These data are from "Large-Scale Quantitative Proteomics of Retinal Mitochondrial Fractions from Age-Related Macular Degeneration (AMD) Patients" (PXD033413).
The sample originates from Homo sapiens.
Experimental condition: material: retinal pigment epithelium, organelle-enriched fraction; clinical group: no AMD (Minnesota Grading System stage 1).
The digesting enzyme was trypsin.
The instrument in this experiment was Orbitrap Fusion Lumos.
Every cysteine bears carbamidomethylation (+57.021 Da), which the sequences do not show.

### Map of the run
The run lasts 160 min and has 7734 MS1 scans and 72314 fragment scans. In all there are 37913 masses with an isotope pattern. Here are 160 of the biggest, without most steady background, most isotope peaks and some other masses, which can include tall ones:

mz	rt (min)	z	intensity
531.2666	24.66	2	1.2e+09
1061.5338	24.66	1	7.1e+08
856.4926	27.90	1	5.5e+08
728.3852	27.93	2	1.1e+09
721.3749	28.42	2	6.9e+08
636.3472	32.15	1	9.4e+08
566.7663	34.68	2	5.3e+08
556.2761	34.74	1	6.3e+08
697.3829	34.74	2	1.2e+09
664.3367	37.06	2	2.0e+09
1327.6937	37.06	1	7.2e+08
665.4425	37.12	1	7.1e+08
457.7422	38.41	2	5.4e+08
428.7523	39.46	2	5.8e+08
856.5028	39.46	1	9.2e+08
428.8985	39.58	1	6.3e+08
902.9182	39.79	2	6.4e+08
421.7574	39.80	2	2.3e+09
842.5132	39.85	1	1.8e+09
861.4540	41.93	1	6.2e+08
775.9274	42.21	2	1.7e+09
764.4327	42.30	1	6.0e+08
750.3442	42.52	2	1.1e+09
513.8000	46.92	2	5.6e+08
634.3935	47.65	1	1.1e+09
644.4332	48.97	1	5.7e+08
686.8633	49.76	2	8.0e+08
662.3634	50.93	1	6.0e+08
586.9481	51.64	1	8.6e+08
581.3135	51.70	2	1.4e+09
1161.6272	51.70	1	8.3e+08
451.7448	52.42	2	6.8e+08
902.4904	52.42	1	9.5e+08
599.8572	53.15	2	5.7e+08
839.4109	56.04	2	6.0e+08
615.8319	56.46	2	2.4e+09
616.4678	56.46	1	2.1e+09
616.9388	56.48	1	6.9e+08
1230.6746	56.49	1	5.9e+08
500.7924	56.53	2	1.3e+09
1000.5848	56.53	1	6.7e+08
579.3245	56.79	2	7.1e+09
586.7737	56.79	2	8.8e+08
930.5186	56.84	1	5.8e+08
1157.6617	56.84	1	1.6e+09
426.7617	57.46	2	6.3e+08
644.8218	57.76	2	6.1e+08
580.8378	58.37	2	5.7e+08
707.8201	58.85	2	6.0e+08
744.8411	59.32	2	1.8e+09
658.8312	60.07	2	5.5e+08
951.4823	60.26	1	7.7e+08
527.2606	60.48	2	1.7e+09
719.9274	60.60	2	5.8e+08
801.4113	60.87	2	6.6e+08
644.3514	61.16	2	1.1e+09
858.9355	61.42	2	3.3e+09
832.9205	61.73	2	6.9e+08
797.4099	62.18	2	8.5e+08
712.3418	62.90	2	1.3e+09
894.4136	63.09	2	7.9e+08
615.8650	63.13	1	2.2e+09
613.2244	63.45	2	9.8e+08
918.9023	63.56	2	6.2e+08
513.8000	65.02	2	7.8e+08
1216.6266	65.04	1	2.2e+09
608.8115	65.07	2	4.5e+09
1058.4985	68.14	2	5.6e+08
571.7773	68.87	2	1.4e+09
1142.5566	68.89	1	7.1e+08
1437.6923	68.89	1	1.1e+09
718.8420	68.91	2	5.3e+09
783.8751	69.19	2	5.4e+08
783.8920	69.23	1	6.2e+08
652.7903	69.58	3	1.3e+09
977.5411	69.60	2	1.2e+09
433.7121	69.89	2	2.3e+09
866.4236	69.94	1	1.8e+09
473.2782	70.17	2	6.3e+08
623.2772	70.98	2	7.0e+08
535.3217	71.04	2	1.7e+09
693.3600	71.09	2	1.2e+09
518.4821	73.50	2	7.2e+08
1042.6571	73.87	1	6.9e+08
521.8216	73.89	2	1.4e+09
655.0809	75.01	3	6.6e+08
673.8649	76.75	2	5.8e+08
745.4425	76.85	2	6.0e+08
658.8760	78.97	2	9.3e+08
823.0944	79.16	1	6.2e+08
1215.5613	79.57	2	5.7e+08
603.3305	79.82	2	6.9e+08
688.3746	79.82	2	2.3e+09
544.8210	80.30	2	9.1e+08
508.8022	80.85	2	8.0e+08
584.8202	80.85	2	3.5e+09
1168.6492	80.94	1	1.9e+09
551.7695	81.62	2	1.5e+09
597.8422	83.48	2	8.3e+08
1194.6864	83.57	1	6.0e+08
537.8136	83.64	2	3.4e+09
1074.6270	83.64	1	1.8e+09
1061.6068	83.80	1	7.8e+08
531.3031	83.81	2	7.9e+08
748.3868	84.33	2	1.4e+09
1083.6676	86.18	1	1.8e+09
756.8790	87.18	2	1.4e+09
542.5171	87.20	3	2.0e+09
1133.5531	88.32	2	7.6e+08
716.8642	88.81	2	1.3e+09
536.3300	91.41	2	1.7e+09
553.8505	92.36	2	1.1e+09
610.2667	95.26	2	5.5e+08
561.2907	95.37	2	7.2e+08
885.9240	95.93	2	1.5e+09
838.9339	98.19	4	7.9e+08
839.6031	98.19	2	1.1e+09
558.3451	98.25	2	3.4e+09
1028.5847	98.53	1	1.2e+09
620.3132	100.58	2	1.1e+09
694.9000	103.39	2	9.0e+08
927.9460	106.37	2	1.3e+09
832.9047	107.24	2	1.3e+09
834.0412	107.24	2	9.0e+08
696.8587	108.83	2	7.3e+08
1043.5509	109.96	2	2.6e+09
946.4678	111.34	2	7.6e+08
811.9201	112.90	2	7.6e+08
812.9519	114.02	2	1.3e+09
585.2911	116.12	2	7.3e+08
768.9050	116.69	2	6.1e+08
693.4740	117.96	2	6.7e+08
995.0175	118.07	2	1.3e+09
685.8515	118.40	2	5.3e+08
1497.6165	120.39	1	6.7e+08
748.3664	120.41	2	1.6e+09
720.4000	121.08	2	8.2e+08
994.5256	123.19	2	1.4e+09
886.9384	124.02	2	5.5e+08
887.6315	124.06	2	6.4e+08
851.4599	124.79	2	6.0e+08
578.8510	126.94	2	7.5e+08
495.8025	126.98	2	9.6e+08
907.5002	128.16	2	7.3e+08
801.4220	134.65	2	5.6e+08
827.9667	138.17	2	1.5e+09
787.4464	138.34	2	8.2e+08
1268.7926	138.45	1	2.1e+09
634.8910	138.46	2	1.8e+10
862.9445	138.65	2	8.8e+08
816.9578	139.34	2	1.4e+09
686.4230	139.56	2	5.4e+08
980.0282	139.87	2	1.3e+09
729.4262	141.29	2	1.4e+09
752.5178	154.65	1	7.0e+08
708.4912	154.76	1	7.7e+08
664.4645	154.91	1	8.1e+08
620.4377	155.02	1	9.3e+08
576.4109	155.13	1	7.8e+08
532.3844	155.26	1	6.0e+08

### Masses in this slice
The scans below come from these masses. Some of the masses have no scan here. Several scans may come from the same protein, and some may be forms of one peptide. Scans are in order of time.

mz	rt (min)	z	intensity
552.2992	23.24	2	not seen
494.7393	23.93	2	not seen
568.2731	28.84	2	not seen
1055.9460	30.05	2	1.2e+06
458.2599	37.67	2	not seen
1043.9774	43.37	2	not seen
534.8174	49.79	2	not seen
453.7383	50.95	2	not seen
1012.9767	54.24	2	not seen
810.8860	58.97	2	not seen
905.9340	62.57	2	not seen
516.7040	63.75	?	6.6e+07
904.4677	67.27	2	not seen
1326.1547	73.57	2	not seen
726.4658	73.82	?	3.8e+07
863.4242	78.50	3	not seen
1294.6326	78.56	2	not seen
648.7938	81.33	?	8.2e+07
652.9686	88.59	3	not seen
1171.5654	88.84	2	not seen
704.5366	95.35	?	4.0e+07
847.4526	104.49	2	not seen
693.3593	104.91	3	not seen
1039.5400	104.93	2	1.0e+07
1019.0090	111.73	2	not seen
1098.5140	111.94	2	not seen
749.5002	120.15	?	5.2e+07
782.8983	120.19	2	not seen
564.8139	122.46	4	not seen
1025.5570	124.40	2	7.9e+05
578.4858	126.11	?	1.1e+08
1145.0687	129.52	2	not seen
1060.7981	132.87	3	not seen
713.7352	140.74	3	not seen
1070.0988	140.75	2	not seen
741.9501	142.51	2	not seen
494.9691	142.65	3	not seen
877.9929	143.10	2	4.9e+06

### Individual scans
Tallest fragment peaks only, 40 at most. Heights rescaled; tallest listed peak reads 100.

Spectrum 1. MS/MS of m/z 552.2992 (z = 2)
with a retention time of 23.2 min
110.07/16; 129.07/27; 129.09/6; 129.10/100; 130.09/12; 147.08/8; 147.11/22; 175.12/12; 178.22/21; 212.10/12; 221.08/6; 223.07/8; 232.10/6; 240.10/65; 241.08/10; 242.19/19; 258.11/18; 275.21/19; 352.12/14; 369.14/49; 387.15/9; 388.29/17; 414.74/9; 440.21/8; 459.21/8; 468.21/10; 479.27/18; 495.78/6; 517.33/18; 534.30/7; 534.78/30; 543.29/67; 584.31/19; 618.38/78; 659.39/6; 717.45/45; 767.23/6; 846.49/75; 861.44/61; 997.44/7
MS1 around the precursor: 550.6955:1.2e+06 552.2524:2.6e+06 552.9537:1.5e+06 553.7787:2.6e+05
Top candidate: EQEVTELKK
How sure: 0.99
Other contenders: none
Peaks accounted for:
- y1+, 147.11
- y2+, 275.21
- y3+, 388.29
- y4+, 517.33
- y5+, 618.38
- y6+, 717.45
- y7+, 846.49
- b2+, 258.11
- b3+, 387.15
- y1-H2O+, 129.10
- y1-NH3+, 130.09
- y7-H2O++, 414.74
- y8-NH3++, 479.27
- b2-H2O+, 240.10
- b2-NH3+, 241.08
- b3-H2O+, 369.14
- b4-H2O+, 468.21
- parent-H2O++, 543.29
- LK internal, 242.19
- EVTE internal, 459.21

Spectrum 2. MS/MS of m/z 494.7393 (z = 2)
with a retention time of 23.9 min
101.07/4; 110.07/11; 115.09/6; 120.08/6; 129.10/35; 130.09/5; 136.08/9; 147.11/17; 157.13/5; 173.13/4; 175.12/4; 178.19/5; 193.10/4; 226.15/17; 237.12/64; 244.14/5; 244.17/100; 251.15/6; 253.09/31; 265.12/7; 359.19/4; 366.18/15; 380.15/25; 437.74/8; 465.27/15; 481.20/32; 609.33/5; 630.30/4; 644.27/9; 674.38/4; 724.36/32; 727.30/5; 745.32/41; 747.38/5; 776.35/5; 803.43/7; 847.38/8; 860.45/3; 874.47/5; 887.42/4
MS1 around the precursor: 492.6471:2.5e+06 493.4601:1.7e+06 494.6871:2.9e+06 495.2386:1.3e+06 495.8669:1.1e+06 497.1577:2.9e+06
Top candidate: TYDIHDPK
How sure: 0.99
Other contenders: none
Peaks accounted for:
- y1+, 147.11
- y2+, 244.17
- y3+, 359.19
- y5+, 609.33
- y6+, 724.36
- y7+, 887.42
- b2+, 265.12
- b3+, 380.15
- b5+, 630.30
- b6+, 745.32
- y1-H2O+, 129.10
- y1-NH3+, 130.09
- y2-H2O+, 226.15
- b6-H2O+, 727.30
- a2+, 237.12
- IH internal, 251.15
- HD internal, 253.09
- DIH internal, 366.18
- DIHD internal, 481.20
- immonium H, 110.07
- immonium Y, 136.08

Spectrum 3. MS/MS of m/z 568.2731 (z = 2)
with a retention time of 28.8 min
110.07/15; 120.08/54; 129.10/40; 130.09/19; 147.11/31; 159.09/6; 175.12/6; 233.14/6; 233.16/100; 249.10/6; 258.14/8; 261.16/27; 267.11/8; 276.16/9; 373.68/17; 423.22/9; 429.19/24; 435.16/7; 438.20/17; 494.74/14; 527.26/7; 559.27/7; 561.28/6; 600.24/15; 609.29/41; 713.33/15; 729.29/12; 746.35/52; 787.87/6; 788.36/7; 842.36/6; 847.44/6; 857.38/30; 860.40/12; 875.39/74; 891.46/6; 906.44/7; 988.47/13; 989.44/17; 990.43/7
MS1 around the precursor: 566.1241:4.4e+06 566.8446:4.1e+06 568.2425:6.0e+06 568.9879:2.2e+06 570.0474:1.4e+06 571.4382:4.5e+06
Top candidate: FIEHGEFEK
How sure: 0.99
Other contenders: none
Peaks accounted for:
- y1+, 147.11
- y2+, 276.16
- y3+, 423.22
- y5+, 609.29
- y6+, 746.35
- y6++, 373.68
- y7+, 875.39
- y7++, 438.20
- y8+, 988.47
- y8++, 494.74
- b2+, 261.16
- b4+, 527.26
- b6+, 713.33
- b7+, 860.40
- b8+, 989.44
- y1-H2O+, 129.10
- y1-NH3+, 130.09
- y2-H2O+, 258.14
- y7-H2O+, 857.38
- y7-H2O++, 429.19
- a2+, 233.16
- parent-H2O++, 559.27
- EH-H2O internal, 249.10
- EH internal, 267.11
- immonium H, 110.07
- immonium F, 120.08

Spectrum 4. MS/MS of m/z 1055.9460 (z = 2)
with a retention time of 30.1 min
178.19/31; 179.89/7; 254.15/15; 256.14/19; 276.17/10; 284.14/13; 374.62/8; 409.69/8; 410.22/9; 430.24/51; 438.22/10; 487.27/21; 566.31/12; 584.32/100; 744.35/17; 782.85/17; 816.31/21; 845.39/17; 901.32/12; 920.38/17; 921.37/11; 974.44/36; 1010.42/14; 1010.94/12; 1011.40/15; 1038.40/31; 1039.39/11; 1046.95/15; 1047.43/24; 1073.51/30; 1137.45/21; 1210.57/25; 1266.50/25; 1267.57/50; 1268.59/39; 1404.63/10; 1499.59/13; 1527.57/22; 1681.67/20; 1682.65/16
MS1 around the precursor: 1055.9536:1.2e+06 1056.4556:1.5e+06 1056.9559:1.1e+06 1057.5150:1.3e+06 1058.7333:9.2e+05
Top candidate: ATVCDCHGHVETCPGPWK
How sure: 0.99
Other contenders: none
Peaks accounted for:
- y3+, 430.24
- y4+, 487.27
- y5+, 584.32
- y6+, 744.35
- y7+, 845.39
- y8+, 974.44
- y9+, 1073.51
- y10+, 1210.57
- y11+, 1267.57
- y12+, 1404.63
- y13++, 782.85
- y15++, 920.38
- b8+, 901.32
- b9+, 1038.40
- b10+, 1137.45
- b11+, 1266.50
- b13+, 1527.57
- b15+, 1681.67
- y17-H2O++, 1011.40
- b3-H2O+, 254.15
- parent-H2O++, 1046.95
- parent-NH3++, 1047.43
- PW-CO internal, 256.14
- PW internal, 284.14
- PGPW internal, 438.22

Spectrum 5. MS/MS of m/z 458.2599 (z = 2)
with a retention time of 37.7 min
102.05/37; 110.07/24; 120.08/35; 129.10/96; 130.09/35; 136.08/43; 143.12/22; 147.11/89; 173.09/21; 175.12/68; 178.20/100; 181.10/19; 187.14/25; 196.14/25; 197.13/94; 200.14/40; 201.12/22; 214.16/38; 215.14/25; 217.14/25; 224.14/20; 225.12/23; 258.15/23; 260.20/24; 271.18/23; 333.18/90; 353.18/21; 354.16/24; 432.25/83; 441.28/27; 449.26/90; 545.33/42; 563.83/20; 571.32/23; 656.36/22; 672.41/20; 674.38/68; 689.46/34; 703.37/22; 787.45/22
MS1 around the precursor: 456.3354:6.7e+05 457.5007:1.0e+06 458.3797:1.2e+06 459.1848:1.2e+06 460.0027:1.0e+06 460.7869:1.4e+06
Top candidate: QLEIVGEK
How sure: 0.99
Other contenders: none
Peaks accounted for:
- y1+, 147.11
- y3+, 333.18
- y4+, 432.25
- y5+, 545.33
- y6+, 674.38
- y7+, 787.45
- y1-H2O+, 129.10
- y1-NH3+, 130.09
- y2-H2O+, 258.15
- y6-H2O+, 656.36
- b2-H2O+, 224.14
- b2-NH3+, 225.12
- b3-H2O+, 353.18
- b3-NH3+, 354.16
- a2+, 214.16
- parent-H2O++, 449.26
- immonium E, 102.05

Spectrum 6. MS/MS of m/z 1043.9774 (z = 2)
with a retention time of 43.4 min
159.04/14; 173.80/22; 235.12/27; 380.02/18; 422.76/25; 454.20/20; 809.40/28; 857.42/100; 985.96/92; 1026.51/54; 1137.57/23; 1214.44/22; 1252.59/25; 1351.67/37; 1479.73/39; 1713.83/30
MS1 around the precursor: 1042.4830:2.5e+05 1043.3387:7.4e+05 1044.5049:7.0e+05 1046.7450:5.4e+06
Top candidate: DPCPHQVDCFLSRPTEK as its M+1 isotope
How sure: 0.90
Other contenders: none
Peaks accounted for:
- y9+, 1137.57
- y10+, 1252.59
- y11+, 1351.67
- y12+, 1479.73
- y14+, 1713.83
- y14++, 857.42
- y16++, 985.96
- PH internal, 235.12

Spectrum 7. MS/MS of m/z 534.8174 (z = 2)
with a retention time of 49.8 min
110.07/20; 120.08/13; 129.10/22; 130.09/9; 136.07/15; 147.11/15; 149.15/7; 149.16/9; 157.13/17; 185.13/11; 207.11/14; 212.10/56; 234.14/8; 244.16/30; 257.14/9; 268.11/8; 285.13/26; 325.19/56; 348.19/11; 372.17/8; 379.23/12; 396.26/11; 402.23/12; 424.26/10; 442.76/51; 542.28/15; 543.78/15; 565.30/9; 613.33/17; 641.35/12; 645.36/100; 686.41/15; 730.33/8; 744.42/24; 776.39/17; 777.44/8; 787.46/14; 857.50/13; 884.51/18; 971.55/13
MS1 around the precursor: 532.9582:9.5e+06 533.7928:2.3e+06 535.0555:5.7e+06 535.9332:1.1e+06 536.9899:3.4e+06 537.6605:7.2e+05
Top candidate: IAPTTELVPK
How sure: 0.99
Other contenders: none
Peaks accounted for:
- y1+, 147.11
- y2+, 244.16
- y6+, 686.41
- y7+, 787.46
- y8+, 884.51
- y8++, 442.76
- b2+, 185.13
- y1-H2O+, 129.10
- y1-NH3+, 130.09
- a2+, 157.13
- PTTEL internal, 542.28
- PTTELV internal, 641.35

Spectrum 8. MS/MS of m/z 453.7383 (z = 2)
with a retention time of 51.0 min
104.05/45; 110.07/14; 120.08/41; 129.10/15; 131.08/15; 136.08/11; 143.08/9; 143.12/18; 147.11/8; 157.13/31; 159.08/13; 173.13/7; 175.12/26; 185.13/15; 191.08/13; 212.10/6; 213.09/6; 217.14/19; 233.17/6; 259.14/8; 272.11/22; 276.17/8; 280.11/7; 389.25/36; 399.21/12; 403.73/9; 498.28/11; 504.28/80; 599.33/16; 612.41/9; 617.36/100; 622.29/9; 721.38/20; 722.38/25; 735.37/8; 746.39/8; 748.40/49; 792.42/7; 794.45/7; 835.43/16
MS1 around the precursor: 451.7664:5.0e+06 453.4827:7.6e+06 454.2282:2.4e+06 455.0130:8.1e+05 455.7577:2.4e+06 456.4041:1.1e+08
Top candidate: ASMLDITR
How sure: 0.99
Other contenders: none
Peaks accounted for:
- y1+, 175.12
- y2+, 276.17
- y3+, 389.25
- y4+, 504.28
- y5+, 617.36
- y6+, 748.40
- y7+, 835.43
- b2+, 159.08
- y2-NH3+, 259.14
- b3-H2O+, 272.11
- a2+, 131.08
- immonium M, 104.05
Looks chimeric with: KVGITLFTVSHR [z=3] - y3+ 399.21, y4+ 498.28, y5+ 599.33, b6+ 612.41, y6+ 746.39

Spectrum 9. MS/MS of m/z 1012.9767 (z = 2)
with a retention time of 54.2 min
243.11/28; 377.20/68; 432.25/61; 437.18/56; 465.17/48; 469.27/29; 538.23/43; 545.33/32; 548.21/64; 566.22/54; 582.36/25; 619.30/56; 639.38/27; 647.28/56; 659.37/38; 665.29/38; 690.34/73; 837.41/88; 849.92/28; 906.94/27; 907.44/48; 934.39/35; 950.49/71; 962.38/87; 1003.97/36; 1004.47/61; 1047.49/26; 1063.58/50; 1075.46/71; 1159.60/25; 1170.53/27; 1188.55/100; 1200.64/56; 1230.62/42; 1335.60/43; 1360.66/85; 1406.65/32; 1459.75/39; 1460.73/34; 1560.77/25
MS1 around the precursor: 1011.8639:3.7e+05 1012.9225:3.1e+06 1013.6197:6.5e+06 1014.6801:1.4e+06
Top candidate: no reliable match

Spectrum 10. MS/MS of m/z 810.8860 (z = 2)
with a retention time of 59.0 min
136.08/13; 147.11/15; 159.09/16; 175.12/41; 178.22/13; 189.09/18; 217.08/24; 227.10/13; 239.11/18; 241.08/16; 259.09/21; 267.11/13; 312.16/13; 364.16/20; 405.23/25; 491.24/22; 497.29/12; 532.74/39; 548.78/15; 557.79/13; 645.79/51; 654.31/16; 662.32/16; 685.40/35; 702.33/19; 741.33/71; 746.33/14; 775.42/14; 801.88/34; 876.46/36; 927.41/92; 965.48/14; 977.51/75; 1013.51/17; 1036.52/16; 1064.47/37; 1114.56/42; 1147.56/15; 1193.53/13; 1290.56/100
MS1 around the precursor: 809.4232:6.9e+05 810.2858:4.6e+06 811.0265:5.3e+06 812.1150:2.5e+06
Top candidate: EEFTHTTLAADVMR
How sure: 0.99
Other contenders: none
Peaks accounted for:
- y1+, 175.12
- y3+, 405.23
- y6+, 662.32
- y7+, 775.42
- y8+, 876.46
- y9+, 977.51
- y10+, 1114.56
- y10++, 557.79
- b2+, 259.09
- y10-H2O++, 548.78
- b2-H2O+, 241.08
- parent-H2O++, 801.88

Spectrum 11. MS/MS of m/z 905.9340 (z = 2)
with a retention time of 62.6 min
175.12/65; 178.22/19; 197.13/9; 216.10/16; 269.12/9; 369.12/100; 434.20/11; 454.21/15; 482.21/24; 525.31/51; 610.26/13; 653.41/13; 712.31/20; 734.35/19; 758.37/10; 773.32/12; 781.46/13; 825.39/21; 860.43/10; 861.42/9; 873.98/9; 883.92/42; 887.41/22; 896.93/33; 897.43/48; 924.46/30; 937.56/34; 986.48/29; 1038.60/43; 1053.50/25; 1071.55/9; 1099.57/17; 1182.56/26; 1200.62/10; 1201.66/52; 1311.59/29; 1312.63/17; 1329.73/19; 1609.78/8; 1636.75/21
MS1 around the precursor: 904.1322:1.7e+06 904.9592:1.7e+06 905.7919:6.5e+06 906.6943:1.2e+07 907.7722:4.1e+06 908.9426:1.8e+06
Top candidate: LTEREEEVITCFER
How sure: 0.99
Other contenders: none
Peaks accounted for:
- y1+, 175.12
- y5+, 712.31
- y6+, 825.39
- y7+, 924.46
- y8+, 1053.50
- y9+, 1182.56
- y10+, 1311.59
- y11++, 734.35
- b6+, 758.37
- b7+, 887.41
- b8+, 986.48
- b9+, 1099.57
- b10+, 1200.62
- b13+, 1636.75
- y3-NH3+, 434.20
- b2-H2O+, 197.13
- parent-H2O++, 896.93
- parent-NH3++, 897.43

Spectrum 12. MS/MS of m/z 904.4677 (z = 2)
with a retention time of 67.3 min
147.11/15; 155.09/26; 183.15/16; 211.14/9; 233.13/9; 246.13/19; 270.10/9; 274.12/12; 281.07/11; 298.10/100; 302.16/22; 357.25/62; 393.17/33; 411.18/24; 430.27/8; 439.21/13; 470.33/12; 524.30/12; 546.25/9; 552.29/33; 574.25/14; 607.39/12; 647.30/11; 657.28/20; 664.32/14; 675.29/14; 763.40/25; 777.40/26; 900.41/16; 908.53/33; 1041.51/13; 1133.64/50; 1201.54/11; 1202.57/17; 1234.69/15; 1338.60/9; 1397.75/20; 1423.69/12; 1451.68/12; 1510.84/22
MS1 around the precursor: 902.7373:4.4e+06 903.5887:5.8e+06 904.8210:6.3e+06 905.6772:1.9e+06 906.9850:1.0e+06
Top candidate: HCIYTPQPGFHLPLK
How sure: 0.99
Other contenders: none
Peaks accounted for:
- y1+, 147.11
- y3+, 357.25
- y4+, 470.33
- y5+, 607.39
- y8+, 908.53
- y10+, 1133.64
- y11+, 1234.69
- y12+, 1397.75
- y13+, 1510.84
- b2+, 298.10
- b3+, 411.18
- b4+, 574.25
- b5+, 675.29
- b7+, 900.41
- b10+, 1201.54
- b11+, 1338.60
- b12+, 1451.68
- b3-H2O+, 393.17
- b5-H2O+, 657.28
- a2+, 270.10
- a4+, 546.25
- a12+, 1423.69
- LP-CO internal, 183.15
- LP internal, 211.14
- CI-CO internal, 246.13
- CI internal, 274.12
- PGFH internal, 439.21
- PGFHL internal, 552.29
- PQPGFH internal, 664.32

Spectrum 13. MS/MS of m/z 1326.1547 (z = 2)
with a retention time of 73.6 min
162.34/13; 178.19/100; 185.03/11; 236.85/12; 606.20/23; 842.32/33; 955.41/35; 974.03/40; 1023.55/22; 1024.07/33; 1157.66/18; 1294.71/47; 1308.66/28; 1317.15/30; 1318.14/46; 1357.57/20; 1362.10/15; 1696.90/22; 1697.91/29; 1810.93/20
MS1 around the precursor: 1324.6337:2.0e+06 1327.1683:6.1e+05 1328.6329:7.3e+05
Top candidate: [Gln->pyro-Glu]-QDTYDVHLSLSDHGNKEQLTVIR
How sure: 0.90
Other contenders: none
Peaks accounted for:
- y10+, 1157.66
- y11+, 1294.71
- y15+, 1696.90
- y17++, 974.03
- y18++, 1023.55
- b5+, 606.20
- b7+, 842.32
- b8+, 955.41
- b12+, 1357.57
- parent-H2O++, 1317.15
- y15+ isotope, 1697.91

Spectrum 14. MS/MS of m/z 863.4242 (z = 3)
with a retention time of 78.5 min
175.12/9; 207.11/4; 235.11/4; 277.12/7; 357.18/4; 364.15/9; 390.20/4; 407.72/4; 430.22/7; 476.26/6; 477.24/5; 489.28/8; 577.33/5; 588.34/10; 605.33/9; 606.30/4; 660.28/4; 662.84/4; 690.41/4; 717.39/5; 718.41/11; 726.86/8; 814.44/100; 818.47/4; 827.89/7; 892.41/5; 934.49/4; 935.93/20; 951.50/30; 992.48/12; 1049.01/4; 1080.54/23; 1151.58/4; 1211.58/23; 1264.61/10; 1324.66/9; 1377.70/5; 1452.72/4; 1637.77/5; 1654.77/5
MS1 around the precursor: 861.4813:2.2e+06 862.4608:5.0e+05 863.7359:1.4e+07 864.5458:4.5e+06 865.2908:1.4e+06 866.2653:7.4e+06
Top candidate: KSFELLSESDGALMEHPEVSQVR
How sure: 0.99
Other contenders: none
Peaks accounted for:
- y1+, 175.12
- y4+, 489.28
- y5+, 588.34
- y6+, 717.39
- y7+, 814.44
- y7++, 407.72
- y8+, 951.50
- y8++, 476.26
- y9+, 1080.54
- y10+, 1211.58
- y10++, 606.30
- y11+, 1324.66
- y11++, 662.84
- y13+, 1452.72
- y13++, 726.86
- y15+, 1654.77
- y15++, 827.89
- y16++, 892.41
- y17++, 935.93
- y18++, 992.48
- y19++, 1049.01
- b5+, 605.33
- b6+, 718.41
- b8+, 934.49
- b12+, 1264.61
- b13+, 1377.70
- b15+, 1637.77
- a5+, 577.33
- a6+, 690.41
- SF-CO internal, 207.11
- SF internal, 235.11
- FE internal, 277.12
- DGAL internal, 357.18
- SFE internal, 364.15
- FEL internal, 390.20
- SFEL internal, 477.24

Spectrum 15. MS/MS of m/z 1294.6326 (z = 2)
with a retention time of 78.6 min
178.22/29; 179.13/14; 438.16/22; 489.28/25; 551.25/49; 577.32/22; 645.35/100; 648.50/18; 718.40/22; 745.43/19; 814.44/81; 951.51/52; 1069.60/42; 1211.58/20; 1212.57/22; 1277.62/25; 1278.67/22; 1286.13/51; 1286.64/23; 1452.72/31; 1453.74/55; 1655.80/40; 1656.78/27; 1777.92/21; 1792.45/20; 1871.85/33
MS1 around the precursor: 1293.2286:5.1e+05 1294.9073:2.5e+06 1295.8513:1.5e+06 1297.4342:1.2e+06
Same neutral mass as scan 14, in a different charge state and at about the same time. Recurring here: that scan's b6+, y4+, y7+, y8+, y10+ and y13+.
Top candidate: KSFELLSESDGALMEHPEVSQVR
How sure: 0.90
Other contenders: none
Peaks accounted for:
- y4+, 489.28
- y7+, 814.44
- y8+, 951.51
- y10+, 1211.58
- y13+, 1452.72
- b6+, 718.40
- b17+, 1871.85
- parent-NH3++, 1286.13

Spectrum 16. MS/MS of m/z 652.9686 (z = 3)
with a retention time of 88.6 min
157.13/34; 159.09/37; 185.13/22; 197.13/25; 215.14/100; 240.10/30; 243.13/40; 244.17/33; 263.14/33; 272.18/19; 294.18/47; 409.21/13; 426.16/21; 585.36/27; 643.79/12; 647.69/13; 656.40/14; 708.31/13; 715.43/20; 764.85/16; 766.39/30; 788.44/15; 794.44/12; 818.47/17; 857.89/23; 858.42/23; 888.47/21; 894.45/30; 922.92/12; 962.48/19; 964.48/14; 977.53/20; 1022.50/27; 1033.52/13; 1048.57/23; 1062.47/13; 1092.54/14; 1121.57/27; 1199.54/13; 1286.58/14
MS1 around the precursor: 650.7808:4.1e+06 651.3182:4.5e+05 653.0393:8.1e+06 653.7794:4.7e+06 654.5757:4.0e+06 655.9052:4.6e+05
Top candidate: IEWLESHQDAD[Dehydrated]IEDFK
How sure: 0.40
Other contenders: IEWLESHQD[Dehydrated]ADIEDFK, 0.40; IEWLESHQDADIE[Dehydrated]DFK, 0.05
Same sequence; the site is what is uncertain.
Fragments explained for the first candidate:
- y2+, 294.18
- y3+, 409.21
- y9+, 1062.47
- y10+, 1199.54
- y11++, 643.79
- y12++, 708.31
- y13++, 764.85
- y14++, 857.89
- b2+, 243.13
- a2+, 215.14
- immonium W, 159.09

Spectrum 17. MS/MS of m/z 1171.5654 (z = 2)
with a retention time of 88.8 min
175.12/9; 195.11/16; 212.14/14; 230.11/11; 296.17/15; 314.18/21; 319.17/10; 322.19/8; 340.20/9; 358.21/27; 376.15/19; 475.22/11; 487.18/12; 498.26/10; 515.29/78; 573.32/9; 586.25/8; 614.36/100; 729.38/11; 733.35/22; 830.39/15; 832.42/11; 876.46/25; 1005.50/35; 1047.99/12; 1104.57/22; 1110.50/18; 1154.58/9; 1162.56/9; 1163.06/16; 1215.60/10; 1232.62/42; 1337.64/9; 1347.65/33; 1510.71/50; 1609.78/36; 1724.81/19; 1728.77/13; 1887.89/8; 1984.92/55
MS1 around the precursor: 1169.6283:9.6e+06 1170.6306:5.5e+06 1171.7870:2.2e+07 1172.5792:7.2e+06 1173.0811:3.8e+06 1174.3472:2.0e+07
Top candidate: KTQPYDVYDQVEFDVPVGSR
How sure: 0.99
Other contenders: none
Peaks accounted for:
- y1+, 175.12
- y3+, 319.17
- y5+, 515.29
- y6+, 614.36
- y7+, 729.38
- y8+, 876.46
- y9+, 1005.50
- y10+, 1104.57
- y11+, 1232.62
- y12+, 1347.65
- y13+, 1510.71
- y14+, 1609.78
- y15+, 1724.81
- y16+, 1887.89
- y17+, 1984.92
- b3+, 358.21
- b6+, 733.35
- b7+, 832.42
- b9+, 1110.50
- b11+, 1337.64
- b14+, 1728.77
- y5-NH3+, 498.26
- y11-NH3+, 1215.60
- y18-H2O++, 1047.99
- b2-H2O+, 212.14
- b3-H2O+, 340.20
- parent-H2O++, 1162.56
- parent-NH3++, 1163.06
- TQ internal, 230.11
- PYD internal, 376.15
- PYDV internal, 475.22

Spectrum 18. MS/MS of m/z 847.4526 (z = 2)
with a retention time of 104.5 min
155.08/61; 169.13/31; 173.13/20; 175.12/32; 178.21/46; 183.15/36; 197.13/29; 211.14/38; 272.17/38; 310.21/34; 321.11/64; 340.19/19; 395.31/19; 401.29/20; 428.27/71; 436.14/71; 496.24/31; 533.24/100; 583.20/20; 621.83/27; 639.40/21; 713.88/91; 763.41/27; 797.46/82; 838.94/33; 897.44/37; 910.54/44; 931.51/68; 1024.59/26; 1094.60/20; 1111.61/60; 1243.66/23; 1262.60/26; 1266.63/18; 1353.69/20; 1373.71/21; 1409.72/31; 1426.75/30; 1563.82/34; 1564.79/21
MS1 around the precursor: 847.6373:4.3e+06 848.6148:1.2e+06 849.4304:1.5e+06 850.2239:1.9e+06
Top candidate: PGLPSPVDFLAGDRPR
How sure: 0.99
Other contenders: none
Peaks accounted for:
- y1+, 175.12
- y2+, 272.17
- y3+, 428.27
- y8+, 931.51
- y11++, 621.83
- y13+, 1426.75
- y13++, 713.88
- b2+, 155.08
- b13+, 1266.63
- y13-NH3+, 1409.72
- parent-NH3++, 838.94
- PSPVD internal, 496.24

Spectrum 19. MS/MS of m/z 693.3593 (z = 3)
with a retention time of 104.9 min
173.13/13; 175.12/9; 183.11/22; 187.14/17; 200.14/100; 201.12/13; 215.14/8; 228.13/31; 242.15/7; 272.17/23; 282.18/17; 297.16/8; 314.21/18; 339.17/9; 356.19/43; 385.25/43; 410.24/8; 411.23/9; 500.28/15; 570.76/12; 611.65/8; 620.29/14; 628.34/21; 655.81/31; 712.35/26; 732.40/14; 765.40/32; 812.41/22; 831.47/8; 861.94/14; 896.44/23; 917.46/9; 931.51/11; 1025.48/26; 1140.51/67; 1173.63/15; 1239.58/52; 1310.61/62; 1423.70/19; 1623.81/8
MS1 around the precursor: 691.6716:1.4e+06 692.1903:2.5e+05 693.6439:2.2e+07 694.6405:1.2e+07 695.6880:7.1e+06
Top candidate: NLQVSLLAVDEMHQDLPR
How sure: 0.99
Other contenders: none
Peaks accounted for:
- y1+, 175.12
- y2+, 272.17
- y3+, 385.25
- y4+, 500.28
- y5+, 628.34
- y6+, 765.40
- y7+, 896.44
- y8+, 1025.48
- y9+, 1140.51
- y9++, 570.76
- y10+, 1239.58
- y10++, 620.29
- y11+, 1310.61
- y11++, 655.81
- y12+, 1423.70
- y12++, 712.35
- y14+, 1623.81
- y14++, 812.41
- y15++, 861.94
- b2+, 228.13
- b3+, 356.19
- y16-NH3++, 917.46
- b3-NH3+, 339.17
- a2+, 200.14
- SL-CO internal, 173.13
- SL-H2O internal, 183.11
- SL internal, 201.12
- LQ internal, 242.15
- SLL internal, 314.21

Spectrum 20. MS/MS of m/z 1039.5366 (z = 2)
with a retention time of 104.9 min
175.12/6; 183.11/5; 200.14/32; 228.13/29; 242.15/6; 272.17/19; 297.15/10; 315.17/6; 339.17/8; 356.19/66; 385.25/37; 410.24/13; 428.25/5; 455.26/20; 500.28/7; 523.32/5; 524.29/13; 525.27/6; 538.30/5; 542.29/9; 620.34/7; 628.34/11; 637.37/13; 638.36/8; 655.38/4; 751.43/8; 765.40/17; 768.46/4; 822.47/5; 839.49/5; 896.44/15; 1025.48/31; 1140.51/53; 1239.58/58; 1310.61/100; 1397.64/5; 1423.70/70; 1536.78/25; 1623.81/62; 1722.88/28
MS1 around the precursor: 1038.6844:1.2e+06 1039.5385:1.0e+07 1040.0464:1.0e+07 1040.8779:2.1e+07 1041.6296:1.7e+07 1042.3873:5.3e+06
Same neutral mass as scan 19, at another charge and at about the same time. Shared peaks include that scan's y6+, y7+, y8+, y9+, y10+, y11+, y12+ and y14+.
Top candidate: NLQVSLLAVDEMHQDLPR
How sure: 0.99
Other contenders: none
Peaks accounted for:
- y1+, 175.12
- y2+, 272.17
- y3+, 385.25
- y4+, 500.28
- y5+, 628.34
- y6+, 765.40
- y7+, 896.44
- y8+, 1025.48
- y9+, 1140.51
- y10+, 1239.58
- y11+, 1310.61
- y12+, 1423.70
- y13+, 1536.78
- y14+, 1623.81
- y15+, 1722.88
- b2+, 228.13
- b3+, 356.19
- b4+, 455.26
- b5+, 542.29
- b6+, 655.38
- b7+, 768.46
- b8+, 839.49
- b3-NH3+, 339.17
- b5-H2O+, 524.29
- b6-H2O+, 637.37
- b7-NH3+, 751.43
- b8-NH3+, 822.47
- a2+, 200.14
- LQ internal, 242.15
- QVS-H2O internal, 297.15
- QVS internal, 315.17
- LQVS internal, 428.25

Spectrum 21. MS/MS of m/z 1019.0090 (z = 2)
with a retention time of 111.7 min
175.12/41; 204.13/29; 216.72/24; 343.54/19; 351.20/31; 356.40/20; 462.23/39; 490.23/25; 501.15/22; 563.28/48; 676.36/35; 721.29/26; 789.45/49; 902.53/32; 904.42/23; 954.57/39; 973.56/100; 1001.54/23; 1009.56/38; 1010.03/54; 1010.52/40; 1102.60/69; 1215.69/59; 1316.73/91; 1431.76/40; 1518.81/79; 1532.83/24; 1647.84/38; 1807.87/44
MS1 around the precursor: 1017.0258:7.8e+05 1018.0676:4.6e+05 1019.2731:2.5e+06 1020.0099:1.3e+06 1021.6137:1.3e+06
Top candidate: KTCESDTLEALLLTASER
How sure: 0.99
Other contenders: none
Peaks accounted for:
- y1+, 175.12
- y4+, 462.23
- y5+, 563.28
- y6+, 676.36
- y7+, 789.45
- y8+, 902.53
- y9+, 973.56
- y10+, 1102.60
- y11+, 1215.69
- y12+, 1316.73
- y13+, 1431.76
- y14+, 1518.81
- y15+, 1647.84
- y16+, 1807.87
- b6+, 721.29
- parent-NH3++, 1010.52

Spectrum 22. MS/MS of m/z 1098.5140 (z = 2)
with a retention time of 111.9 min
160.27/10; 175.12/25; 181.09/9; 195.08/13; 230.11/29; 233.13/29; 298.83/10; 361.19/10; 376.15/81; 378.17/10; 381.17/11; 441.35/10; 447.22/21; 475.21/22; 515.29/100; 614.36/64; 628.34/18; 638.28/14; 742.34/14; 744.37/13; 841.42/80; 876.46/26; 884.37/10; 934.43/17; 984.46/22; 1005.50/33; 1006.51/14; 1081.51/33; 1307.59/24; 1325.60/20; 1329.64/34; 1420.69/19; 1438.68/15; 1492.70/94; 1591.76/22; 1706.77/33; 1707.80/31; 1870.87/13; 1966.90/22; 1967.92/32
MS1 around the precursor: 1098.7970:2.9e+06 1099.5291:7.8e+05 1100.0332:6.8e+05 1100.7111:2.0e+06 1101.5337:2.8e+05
Against scan 17, the neutral mass is about 146.10 Da lighter. Shared peaks include scan 17's y1+, y5+, y6+, y8+ and y9+.
Top candidate: TQPYDVYD[Dehydrated]QVEFDVPVGSR
How sure: 0.85
Other contenders: none
Peaks accounted for:
- y1+, 175.12
- y5+, 515.29
- y6+, 614.36
- y8+, 876.46
- y9+, 1005.50
- y12+, 1329.64
- y13+, 1492.70
- y17+, 1966.90
- b2+, 230.11
- PYD internal, 376.15
- PYDV internal, 475.21

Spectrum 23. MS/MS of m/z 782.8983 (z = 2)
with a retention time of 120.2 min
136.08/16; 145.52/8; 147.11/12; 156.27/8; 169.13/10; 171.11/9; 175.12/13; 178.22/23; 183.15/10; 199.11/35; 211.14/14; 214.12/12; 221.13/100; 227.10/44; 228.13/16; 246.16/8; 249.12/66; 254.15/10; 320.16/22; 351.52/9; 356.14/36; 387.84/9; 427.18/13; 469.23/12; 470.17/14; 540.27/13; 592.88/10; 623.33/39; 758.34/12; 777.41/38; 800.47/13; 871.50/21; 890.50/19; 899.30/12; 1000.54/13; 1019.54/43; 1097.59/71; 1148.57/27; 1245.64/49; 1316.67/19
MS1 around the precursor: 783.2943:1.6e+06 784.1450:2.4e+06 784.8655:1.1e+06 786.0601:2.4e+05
Top candidate: TFAPEEIS[Formyl]AMVLTK
How sure: 0.60
Other contenders: TFAPEEISAMVLT[Formyl]K, 0.25
Same sequence; the site is what is uncertain.
Fragments explained for the first candidate:
- y1+, 147.11
- y7+, 777.41
- y8+, 890.50
- y9+, 1019.54
- y10+, 1148.57
- y11+, 1245.64
- y11++, 623.33
- y12+, 1316.67
- b2+, 249.12
- b3+, 320.16
- a2+, 221.13
- PE-CO internal, 199.11
- PE internal, 227.10
- PEE internal, 356.14
- APEE internal, 427.18
- PEEI internal, 469.23

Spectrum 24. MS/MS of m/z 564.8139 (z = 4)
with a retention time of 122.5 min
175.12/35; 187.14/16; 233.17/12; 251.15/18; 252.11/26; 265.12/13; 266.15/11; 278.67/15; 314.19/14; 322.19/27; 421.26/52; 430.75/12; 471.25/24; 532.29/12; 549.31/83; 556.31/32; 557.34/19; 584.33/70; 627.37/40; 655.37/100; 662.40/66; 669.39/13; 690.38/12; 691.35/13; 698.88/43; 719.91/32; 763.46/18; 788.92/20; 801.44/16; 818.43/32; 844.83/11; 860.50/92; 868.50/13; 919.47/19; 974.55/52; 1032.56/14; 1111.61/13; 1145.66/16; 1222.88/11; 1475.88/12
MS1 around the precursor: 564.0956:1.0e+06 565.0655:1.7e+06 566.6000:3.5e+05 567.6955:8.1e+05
Top candidate: ARWGLAYTLLHNPTLQVFR
How sure: 0.99
Other contenders: none
Peaks accounted for:
- y1+, 175.12
- y2+, 322.19
- y3+, 421.26
- y4+, 549.31
- y5+, 662.40
- y6+, 763.46
- y7+, 860.50
- y7++, 430.75
- y8+, 974.55
- y9+, 1111.61
- y9++, 556.31
- y11++, 669.39
- y12++, 719.91
- y13++, 801.44
- b4+, 471.25
- b5+, 584.33
- b6+, 655.37
- b7+, 818.43
- b8+, 919.47
- b9+, 1032.56
- b10+, 1145.66
- b12++, 698.88
- b14+++, 532.29
- b14-H2O++, 788.92
- a6+, 627.37
- LH internal, 251.15
- HN internal, 252.11
- YT internal, 265.12

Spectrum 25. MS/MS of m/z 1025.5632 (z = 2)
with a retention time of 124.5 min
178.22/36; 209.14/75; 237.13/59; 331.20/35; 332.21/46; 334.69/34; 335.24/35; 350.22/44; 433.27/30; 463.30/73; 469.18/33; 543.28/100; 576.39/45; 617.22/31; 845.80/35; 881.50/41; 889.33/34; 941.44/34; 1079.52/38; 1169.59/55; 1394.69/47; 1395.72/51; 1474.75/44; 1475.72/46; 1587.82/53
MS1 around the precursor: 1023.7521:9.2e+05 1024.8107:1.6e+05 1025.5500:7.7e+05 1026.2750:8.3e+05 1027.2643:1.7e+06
Top candidate: HVLLLGFTPLSESIPDSPK
How sure: 0.90
Other contenders: none
Peaks accounted for:
- y3+, 331.20
- y5+, 543.28
- y11+, 1169.59
- y14+, 1474.75
- y15+, 1587.82
- b2+, 237.13
- b3+, 350.22
- b4+, 463.30
- b5+, 576.39
- y9-H2O+, 941.44
- b3-H2O+, 332.21
- a2+, 209.14

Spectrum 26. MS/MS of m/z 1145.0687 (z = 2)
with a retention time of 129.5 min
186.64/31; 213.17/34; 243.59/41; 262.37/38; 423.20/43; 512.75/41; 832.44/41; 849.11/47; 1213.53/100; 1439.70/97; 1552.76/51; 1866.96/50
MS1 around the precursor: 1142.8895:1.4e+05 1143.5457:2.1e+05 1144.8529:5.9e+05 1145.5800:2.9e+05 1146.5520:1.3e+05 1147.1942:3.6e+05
Top candidate: LGDHLNSILLGMCEDVIYAR
How sure: 0.60
Other contenders: none
Peaks accounted for:
- y10+, 1213.53
- y12+, 1439.70
- y13+, 1552.76
- y16+, 1866.96
- b4+, 423.20
- b8-H2O+, 832.44

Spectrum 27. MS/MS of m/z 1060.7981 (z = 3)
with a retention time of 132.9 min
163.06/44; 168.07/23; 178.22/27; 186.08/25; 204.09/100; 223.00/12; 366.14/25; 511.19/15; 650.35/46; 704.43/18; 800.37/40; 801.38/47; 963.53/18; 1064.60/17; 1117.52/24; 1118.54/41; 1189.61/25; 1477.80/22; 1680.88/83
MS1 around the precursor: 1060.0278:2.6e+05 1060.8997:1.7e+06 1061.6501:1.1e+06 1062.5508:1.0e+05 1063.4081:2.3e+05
Top candidate: LN[Glycan:HexNAc2Hex8]WTSLLPASFTK
How sure: 0.90
Other contenders: none
Peaks accounted for:
- y6+, 650.35
- y9+, 963.53
- y10+, 1064.60
- HexNAc-2H2O, 168.07
- HexNAc-H2O, 186.08
- HexNAc, 204.09
- HexHexNAc, 366.14
- Y0+, 1477.80
- Y1+, 1680.88

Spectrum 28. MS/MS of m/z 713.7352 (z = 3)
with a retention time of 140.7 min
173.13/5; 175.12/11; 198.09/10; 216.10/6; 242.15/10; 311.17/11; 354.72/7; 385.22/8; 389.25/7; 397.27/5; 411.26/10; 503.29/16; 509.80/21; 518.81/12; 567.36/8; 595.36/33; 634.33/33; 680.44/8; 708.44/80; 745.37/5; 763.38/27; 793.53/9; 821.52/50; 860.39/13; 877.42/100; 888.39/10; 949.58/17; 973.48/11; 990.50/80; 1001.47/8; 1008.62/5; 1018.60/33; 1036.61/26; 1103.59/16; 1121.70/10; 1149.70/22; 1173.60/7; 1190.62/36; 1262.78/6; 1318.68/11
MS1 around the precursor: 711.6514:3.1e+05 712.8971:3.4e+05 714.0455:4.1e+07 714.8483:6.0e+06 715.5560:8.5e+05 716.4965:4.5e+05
Top candidate: IRDPILLQSLLNEMNTLR
How sure: 0.99
Other contenders: none
Peaks accounted for:
- y1+, 175.12
- y3+, 389.25
- y4+, 503.29
- y5+, 634.33
- y6+, 763.38
- y7+, 877.42
- y8+, 990.50
- y9+, 1103.59
- y10+, 1190.62
- y11+, 1318.68
- b3+, 385.22
- b5+, 595.36
- b6+, 708.44
- b6++, 354.72
- b7+, 821.52
- b7++, 411.26
- b8+, 949.58
- b9+, 1036.61
- b9++, 518.81
- b10+, 1149.70
- b11+, 1262.78
- y6-H2O+, 745.37
- y7-NH3+, 860.39
- y8-NH3+, 973.48
- y10-NH3+, 1173.60
- b9-H2O+, 1018.60
- b9-H2O++, 509.80
- a5+, 567.36
- a6+, 680.44
- a7+, 793.53
- a9+, 1008.62
- a10+, 1121.70
- QS-H2O internal, 198.09
- QS internal, 216.10
- LQ internal, 242.15

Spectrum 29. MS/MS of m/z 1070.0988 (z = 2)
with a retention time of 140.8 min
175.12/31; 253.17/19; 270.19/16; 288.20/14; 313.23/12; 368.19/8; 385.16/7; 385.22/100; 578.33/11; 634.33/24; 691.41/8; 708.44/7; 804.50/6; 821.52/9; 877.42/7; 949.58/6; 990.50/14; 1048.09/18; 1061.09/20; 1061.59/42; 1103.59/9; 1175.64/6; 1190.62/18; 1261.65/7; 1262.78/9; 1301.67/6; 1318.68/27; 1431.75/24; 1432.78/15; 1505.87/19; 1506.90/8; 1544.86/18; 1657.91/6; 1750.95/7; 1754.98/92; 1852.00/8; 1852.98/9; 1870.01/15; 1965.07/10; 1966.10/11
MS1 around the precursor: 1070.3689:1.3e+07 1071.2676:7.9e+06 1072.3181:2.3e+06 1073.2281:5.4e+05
Same neutral mass as scan 28, at another charge and at about the same time. The peaks in common include that scan's b11+, y1+, y5+, y7+, y8+, y9+, y10+ and y11+.
Top candidate: IRDPILLQSLLNEMNTLR
How sure: 0.99
Other contenders: none
Peaks accounted for:
- y1+, 175.12
- y2+, 288.20
- y5+, 634.33
- y7+, 877.42
- y8+, 990.50
- y9+, 1103.59
- y10+, 1190.62
- y11+, 1318.68
- y12+, 1431.75
- y13+, 1544.86
- y14+, 1657.91
- y15+, 1754.98
- y16+, 1870.01
- b2+, 270.19
- b3+, 385.22
- b6+, 708.44
- b7+, 821.52
- b8+, 949.58
- b11+, 1262.78
- b13+, 1505.87
- b15+, 1750.95
- b16+, 1852.00
- b17+, 1965.07
- y11-NH3+, 1301.67
- y16-NH3+, 1852.98
- b2-NH3+, 253.17
- b3-NH3+, 368.19
- b5-NH3+, 578.33
- b6-NH3+, 691.41
- b7-NH3+, 804.50
- parent-H2O++, 1061.09
- parent-NH3++, 1061.59

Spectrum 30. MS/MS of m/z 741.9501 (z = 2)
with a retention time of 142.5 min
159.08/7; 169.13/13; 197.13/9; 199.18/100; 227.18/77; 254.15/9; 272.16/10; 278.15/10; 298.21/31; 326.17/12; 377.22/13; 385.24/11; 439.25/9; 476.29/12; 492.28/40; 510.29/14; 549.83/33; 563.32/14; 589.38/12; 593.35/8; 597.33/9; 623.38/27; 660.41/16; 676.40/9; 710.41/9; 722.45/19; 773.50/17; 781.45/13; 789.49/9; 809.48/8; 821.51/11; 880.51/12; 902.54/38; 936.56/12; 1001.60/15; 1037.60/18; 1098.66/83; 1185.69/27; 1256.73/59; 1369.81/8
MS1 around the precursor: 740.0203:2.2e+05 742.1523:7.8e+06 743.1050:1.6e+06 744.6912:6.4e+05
Top candidate: ILASPVELALVVMK
How sure: 0.99
Other contenders: none
Peaks accounted for:
- y2+, 278.15
- y3+, 377.22
- y4+, 476.29
- y5+, 589.38
- y6+, 660.41
- y7+, 773.50
- y8+, 902.54
- y9+, 1001.60
- y10+, 1098.66
- y10++, 549.83
- y11+, 1185.69
- y11++, 593.35
- y12+, 1256.73
- y13+, 1369.81
- b2+, 227.18
- b3+, 298.21
- b4+, 385.24
- b7+, 710.41
- y13-H2O++, 676.40
- a2+, 199.18
- AS internal, 159.08
- PV-CO internal, 169.13
- PV internal, 197.13
- LAS-H2O internal, 254.15
- LAS internal, 272.16
- PVE internal, 326.17
- PVEL internal, 439.25
- PVELA internal, 510.29
- PVELAL internal, 623.38

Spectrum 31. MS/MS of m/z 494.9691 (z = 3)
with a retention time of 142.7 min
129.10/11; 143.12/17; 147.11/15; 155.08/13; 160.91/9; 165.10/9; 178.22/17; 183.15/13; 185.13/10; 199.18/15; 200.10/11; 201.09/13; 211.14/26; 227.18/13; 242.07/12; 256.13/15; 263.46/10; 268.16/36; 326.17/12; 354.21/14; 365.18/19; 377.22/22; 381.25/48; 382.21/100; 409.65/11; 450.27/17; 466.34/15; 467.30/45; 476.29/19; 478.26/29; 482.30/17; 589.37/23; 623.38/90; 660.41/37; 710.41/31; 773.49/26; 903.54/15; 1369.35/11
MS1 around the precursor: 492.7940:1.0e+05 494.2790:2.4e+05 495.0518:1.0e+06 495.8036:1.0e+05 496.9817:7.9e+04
Same neutral mass as scan 30, in a different charge state and at about the same time. Shared peaks include that scan's b2+, b7+, y3+, y4+, y5+, y6+ and y7+.
Top candidate: ILASPVELALVVMK
How sure: 0.99
Other contenders: none
Peaks accounted for:
- y1+, 147.11
- y3+, 377.22
- y4+, 476.29
- y5+, 589.37
- y6+, 660.41
- y7+, 773.49
- b2+, 227.18
- b5+, 482.30
- b7+, 710.41
- y1-H2O+, 129.10
- a2+, 199.18
- PVELAL internal, 623.38

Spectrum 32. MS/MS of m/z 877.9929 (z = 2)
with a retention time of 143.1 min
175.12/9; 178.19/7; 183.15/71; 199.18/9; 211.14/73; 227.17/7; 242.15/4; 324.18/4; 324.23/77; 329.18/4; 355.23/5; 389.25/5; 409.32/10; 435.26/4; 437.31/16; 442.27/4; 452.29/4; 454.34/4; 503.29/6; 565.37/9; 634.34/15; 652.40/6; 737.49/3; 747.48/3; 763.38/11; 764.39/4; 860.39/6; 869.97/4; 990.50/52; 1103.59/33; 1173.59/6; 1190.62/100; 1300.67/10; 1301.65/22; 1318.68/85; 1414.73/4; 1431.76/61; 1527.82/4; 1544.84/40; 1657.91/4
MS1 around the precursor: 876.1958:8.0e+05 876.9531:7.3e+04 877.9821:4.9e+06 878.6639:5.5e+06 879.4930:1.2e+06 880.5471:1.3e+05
Relative to scan 29, this peptide measures about 384.21 Da lighter. Recurring here: scan 29's y1+, y5+, y8+, y9+, y10+, y11+, y12+ and y13+. Moved by the same mass: that scan's b6+ to 324.23 (b3+ here), b7+ to 437.31 (b4+ here), b8+ to 565.37 (b5+ here).
Top candidate: PILLQSLLNEMNTLR
How sure: 0.99
Other contenders: none
Peaks accounted for:
- y1+, 175.12
- y3+, 389.25
- y4+, 503.29
- y5+, 634.34
- y6+, 763.38
- y8+, 990.50
- y9+, 1103.59
- y10+, 1190.62
- y11+, 1318.68
- y12+, 1431.76
- y13+, 1544.84
- b2+, 211.14
- b3+, 324.23
- b4+, 437.31
- b5+, 565.37
- b6+, 652.40
- y7-NH3+, 860.39
- y10-NH3+, 1173.59
- y11-H2O+, 1300.67
- y11-NH3+, 1301.65
- y12-NH3+, 1414.73
- y13-NH3+, 1527.82
- b7-H2O+, 747.48
- a2+, 183.15
- a4+, 409.32
- IL-CO internal, 199.18
- IL internal, 227.17
- LQ internal, 242.15
- LQS internal, 329.18
- LLQ internal, 355.23
- LLQS internal, 442.27

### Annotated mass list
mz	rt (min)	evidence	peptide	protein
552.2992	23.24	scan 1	EQEVTELKK	MYH14
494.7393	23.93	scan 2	TYDIHDPK	ODR4
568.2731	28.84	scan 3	FIEHGEFEK	PALS1
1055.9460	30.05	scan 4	ATVCDCHGHVETCPGPWK	CDH3
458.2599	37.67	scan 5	QLEIVGEK	POMT1
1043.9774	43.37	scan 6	DPCPHQVDCFLSRPTEK as its M+1 isotope	GJA1
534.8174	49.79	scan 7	IAPTTELVPK	VPS13A
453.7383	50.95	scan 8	ASMLDITR	PTPN13
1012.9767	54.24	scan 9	unlabelled	-
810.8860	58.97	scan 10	EEFTHTTLAADVMR	CLCN3
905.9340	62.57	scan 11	LTEREEEVITCFER	TTC7A
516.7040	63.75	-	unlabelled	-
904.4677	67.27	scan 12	HCIYTPQPGFHLPLK	STRA6
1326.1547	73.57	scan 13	[Gln->pyro-Glu]-QDTYDVHLSLSDHGNKEQLTVIR	CDH3
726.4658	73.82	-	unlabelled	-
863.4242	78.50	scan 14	KSFELLSESDGALMEHPEVSQVR	BEST1
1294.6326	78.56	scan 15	KSFELLSESDGALMEHPEVSQVR	BEST1
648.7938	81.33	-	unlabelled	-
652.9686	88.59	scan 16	IEWLESHQDAD[Dehydrated]IEDFK (site uncertain)	HSPA5
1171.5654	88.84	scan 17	KTQPYDVYDQVEFDVPVGSR	NDUFS2
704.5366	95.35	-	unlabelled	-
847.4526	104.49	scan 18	PGLPSPVDFLAGDRPR	STRA6
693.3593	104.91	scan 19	NLQVSLLAVDEMHQDLPR	BEST1
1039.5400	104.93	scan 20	NLQVSLLAVDEMHQDLPR	BEST1
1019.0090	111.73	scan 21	KTCESDTLEALLLTASER	UGGT1
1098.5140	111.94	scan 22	TQPYDVYD[Dehydrated]QVEFDVPVGSR	NDUFS2
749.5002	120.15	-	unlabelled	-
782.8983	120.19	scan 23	TFAPEEIS[Formyl]AMVLTK (site uncertain)	HSPA5
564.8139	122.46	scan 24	ARWGLAYTLLHNPTLQVFR	STRA6
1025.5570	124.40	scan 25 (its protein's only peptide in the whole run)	HVLLLGFTPLSESIPDSPK	FAXDC2 (rests on one peptide)
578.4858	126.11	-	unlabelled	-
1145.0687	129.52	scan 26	LGDHLNSILLGMCEDVIYAR (uncertain)	PTPN13, if the peptide is right
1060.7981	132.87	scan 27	LN[Glycan:HexNAc2Hex8]WTSLLPASFTK	NCEH1
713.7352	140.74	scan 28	IRDPILLQSLLNEMNTLR	BEST1
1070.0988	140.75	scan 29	IRDPILLQSLLNEMNTLR	BEST1
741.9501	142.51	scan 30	ILASPVELALVVMK	UGGT1
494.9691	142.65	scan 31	ILASPVELALVVMK	UGGT1
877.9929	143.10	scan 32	PILLQSLLNEMNTLR	BEST1

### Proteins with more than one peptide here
- Scans 4 and 13: 2 peptides of Cadherin-3 (CDH3, P22223). These scans cover residues 612-652 of its 829 residues.
- Scans 12, 18 and 24: 3 peptides of Receptor for retinol uptake STRA6 (STRA6, Q9BX79). These scans cover residues 85-100, 281-295 and 637-655 of its 667 residues.
- Scans 14, 15, 19, 20, 28, 29 and 32: 4 peptides of Bestrophin-1 (BEST1, O76090). These scans cover residues 201-218, 314-331 and 511-533 of its 585 residues.
- Scans 16 and 23: 2 peptides of Endoplasmic reticulum chaperone BiP (HSPA5, P11021). These scans cover residues 139-152 and 602-617 of its 654 residues.
- Scans 17 and 22: 2 peptides of NADH dehydrogenase [ubiquinone] iron-sulfur protein 2, mitochondrial (NDUFS2, O75306). These scans cover residues 304-323 of its 463 residues.
- Scans 21, 30 and 31: 2 peptides of UDP-glucose:glycoprotein glucosyltransferase 1 (UGGT1, Q9NYU2). These scans cover residues 157-174 and 334-347 of its 1555 residues.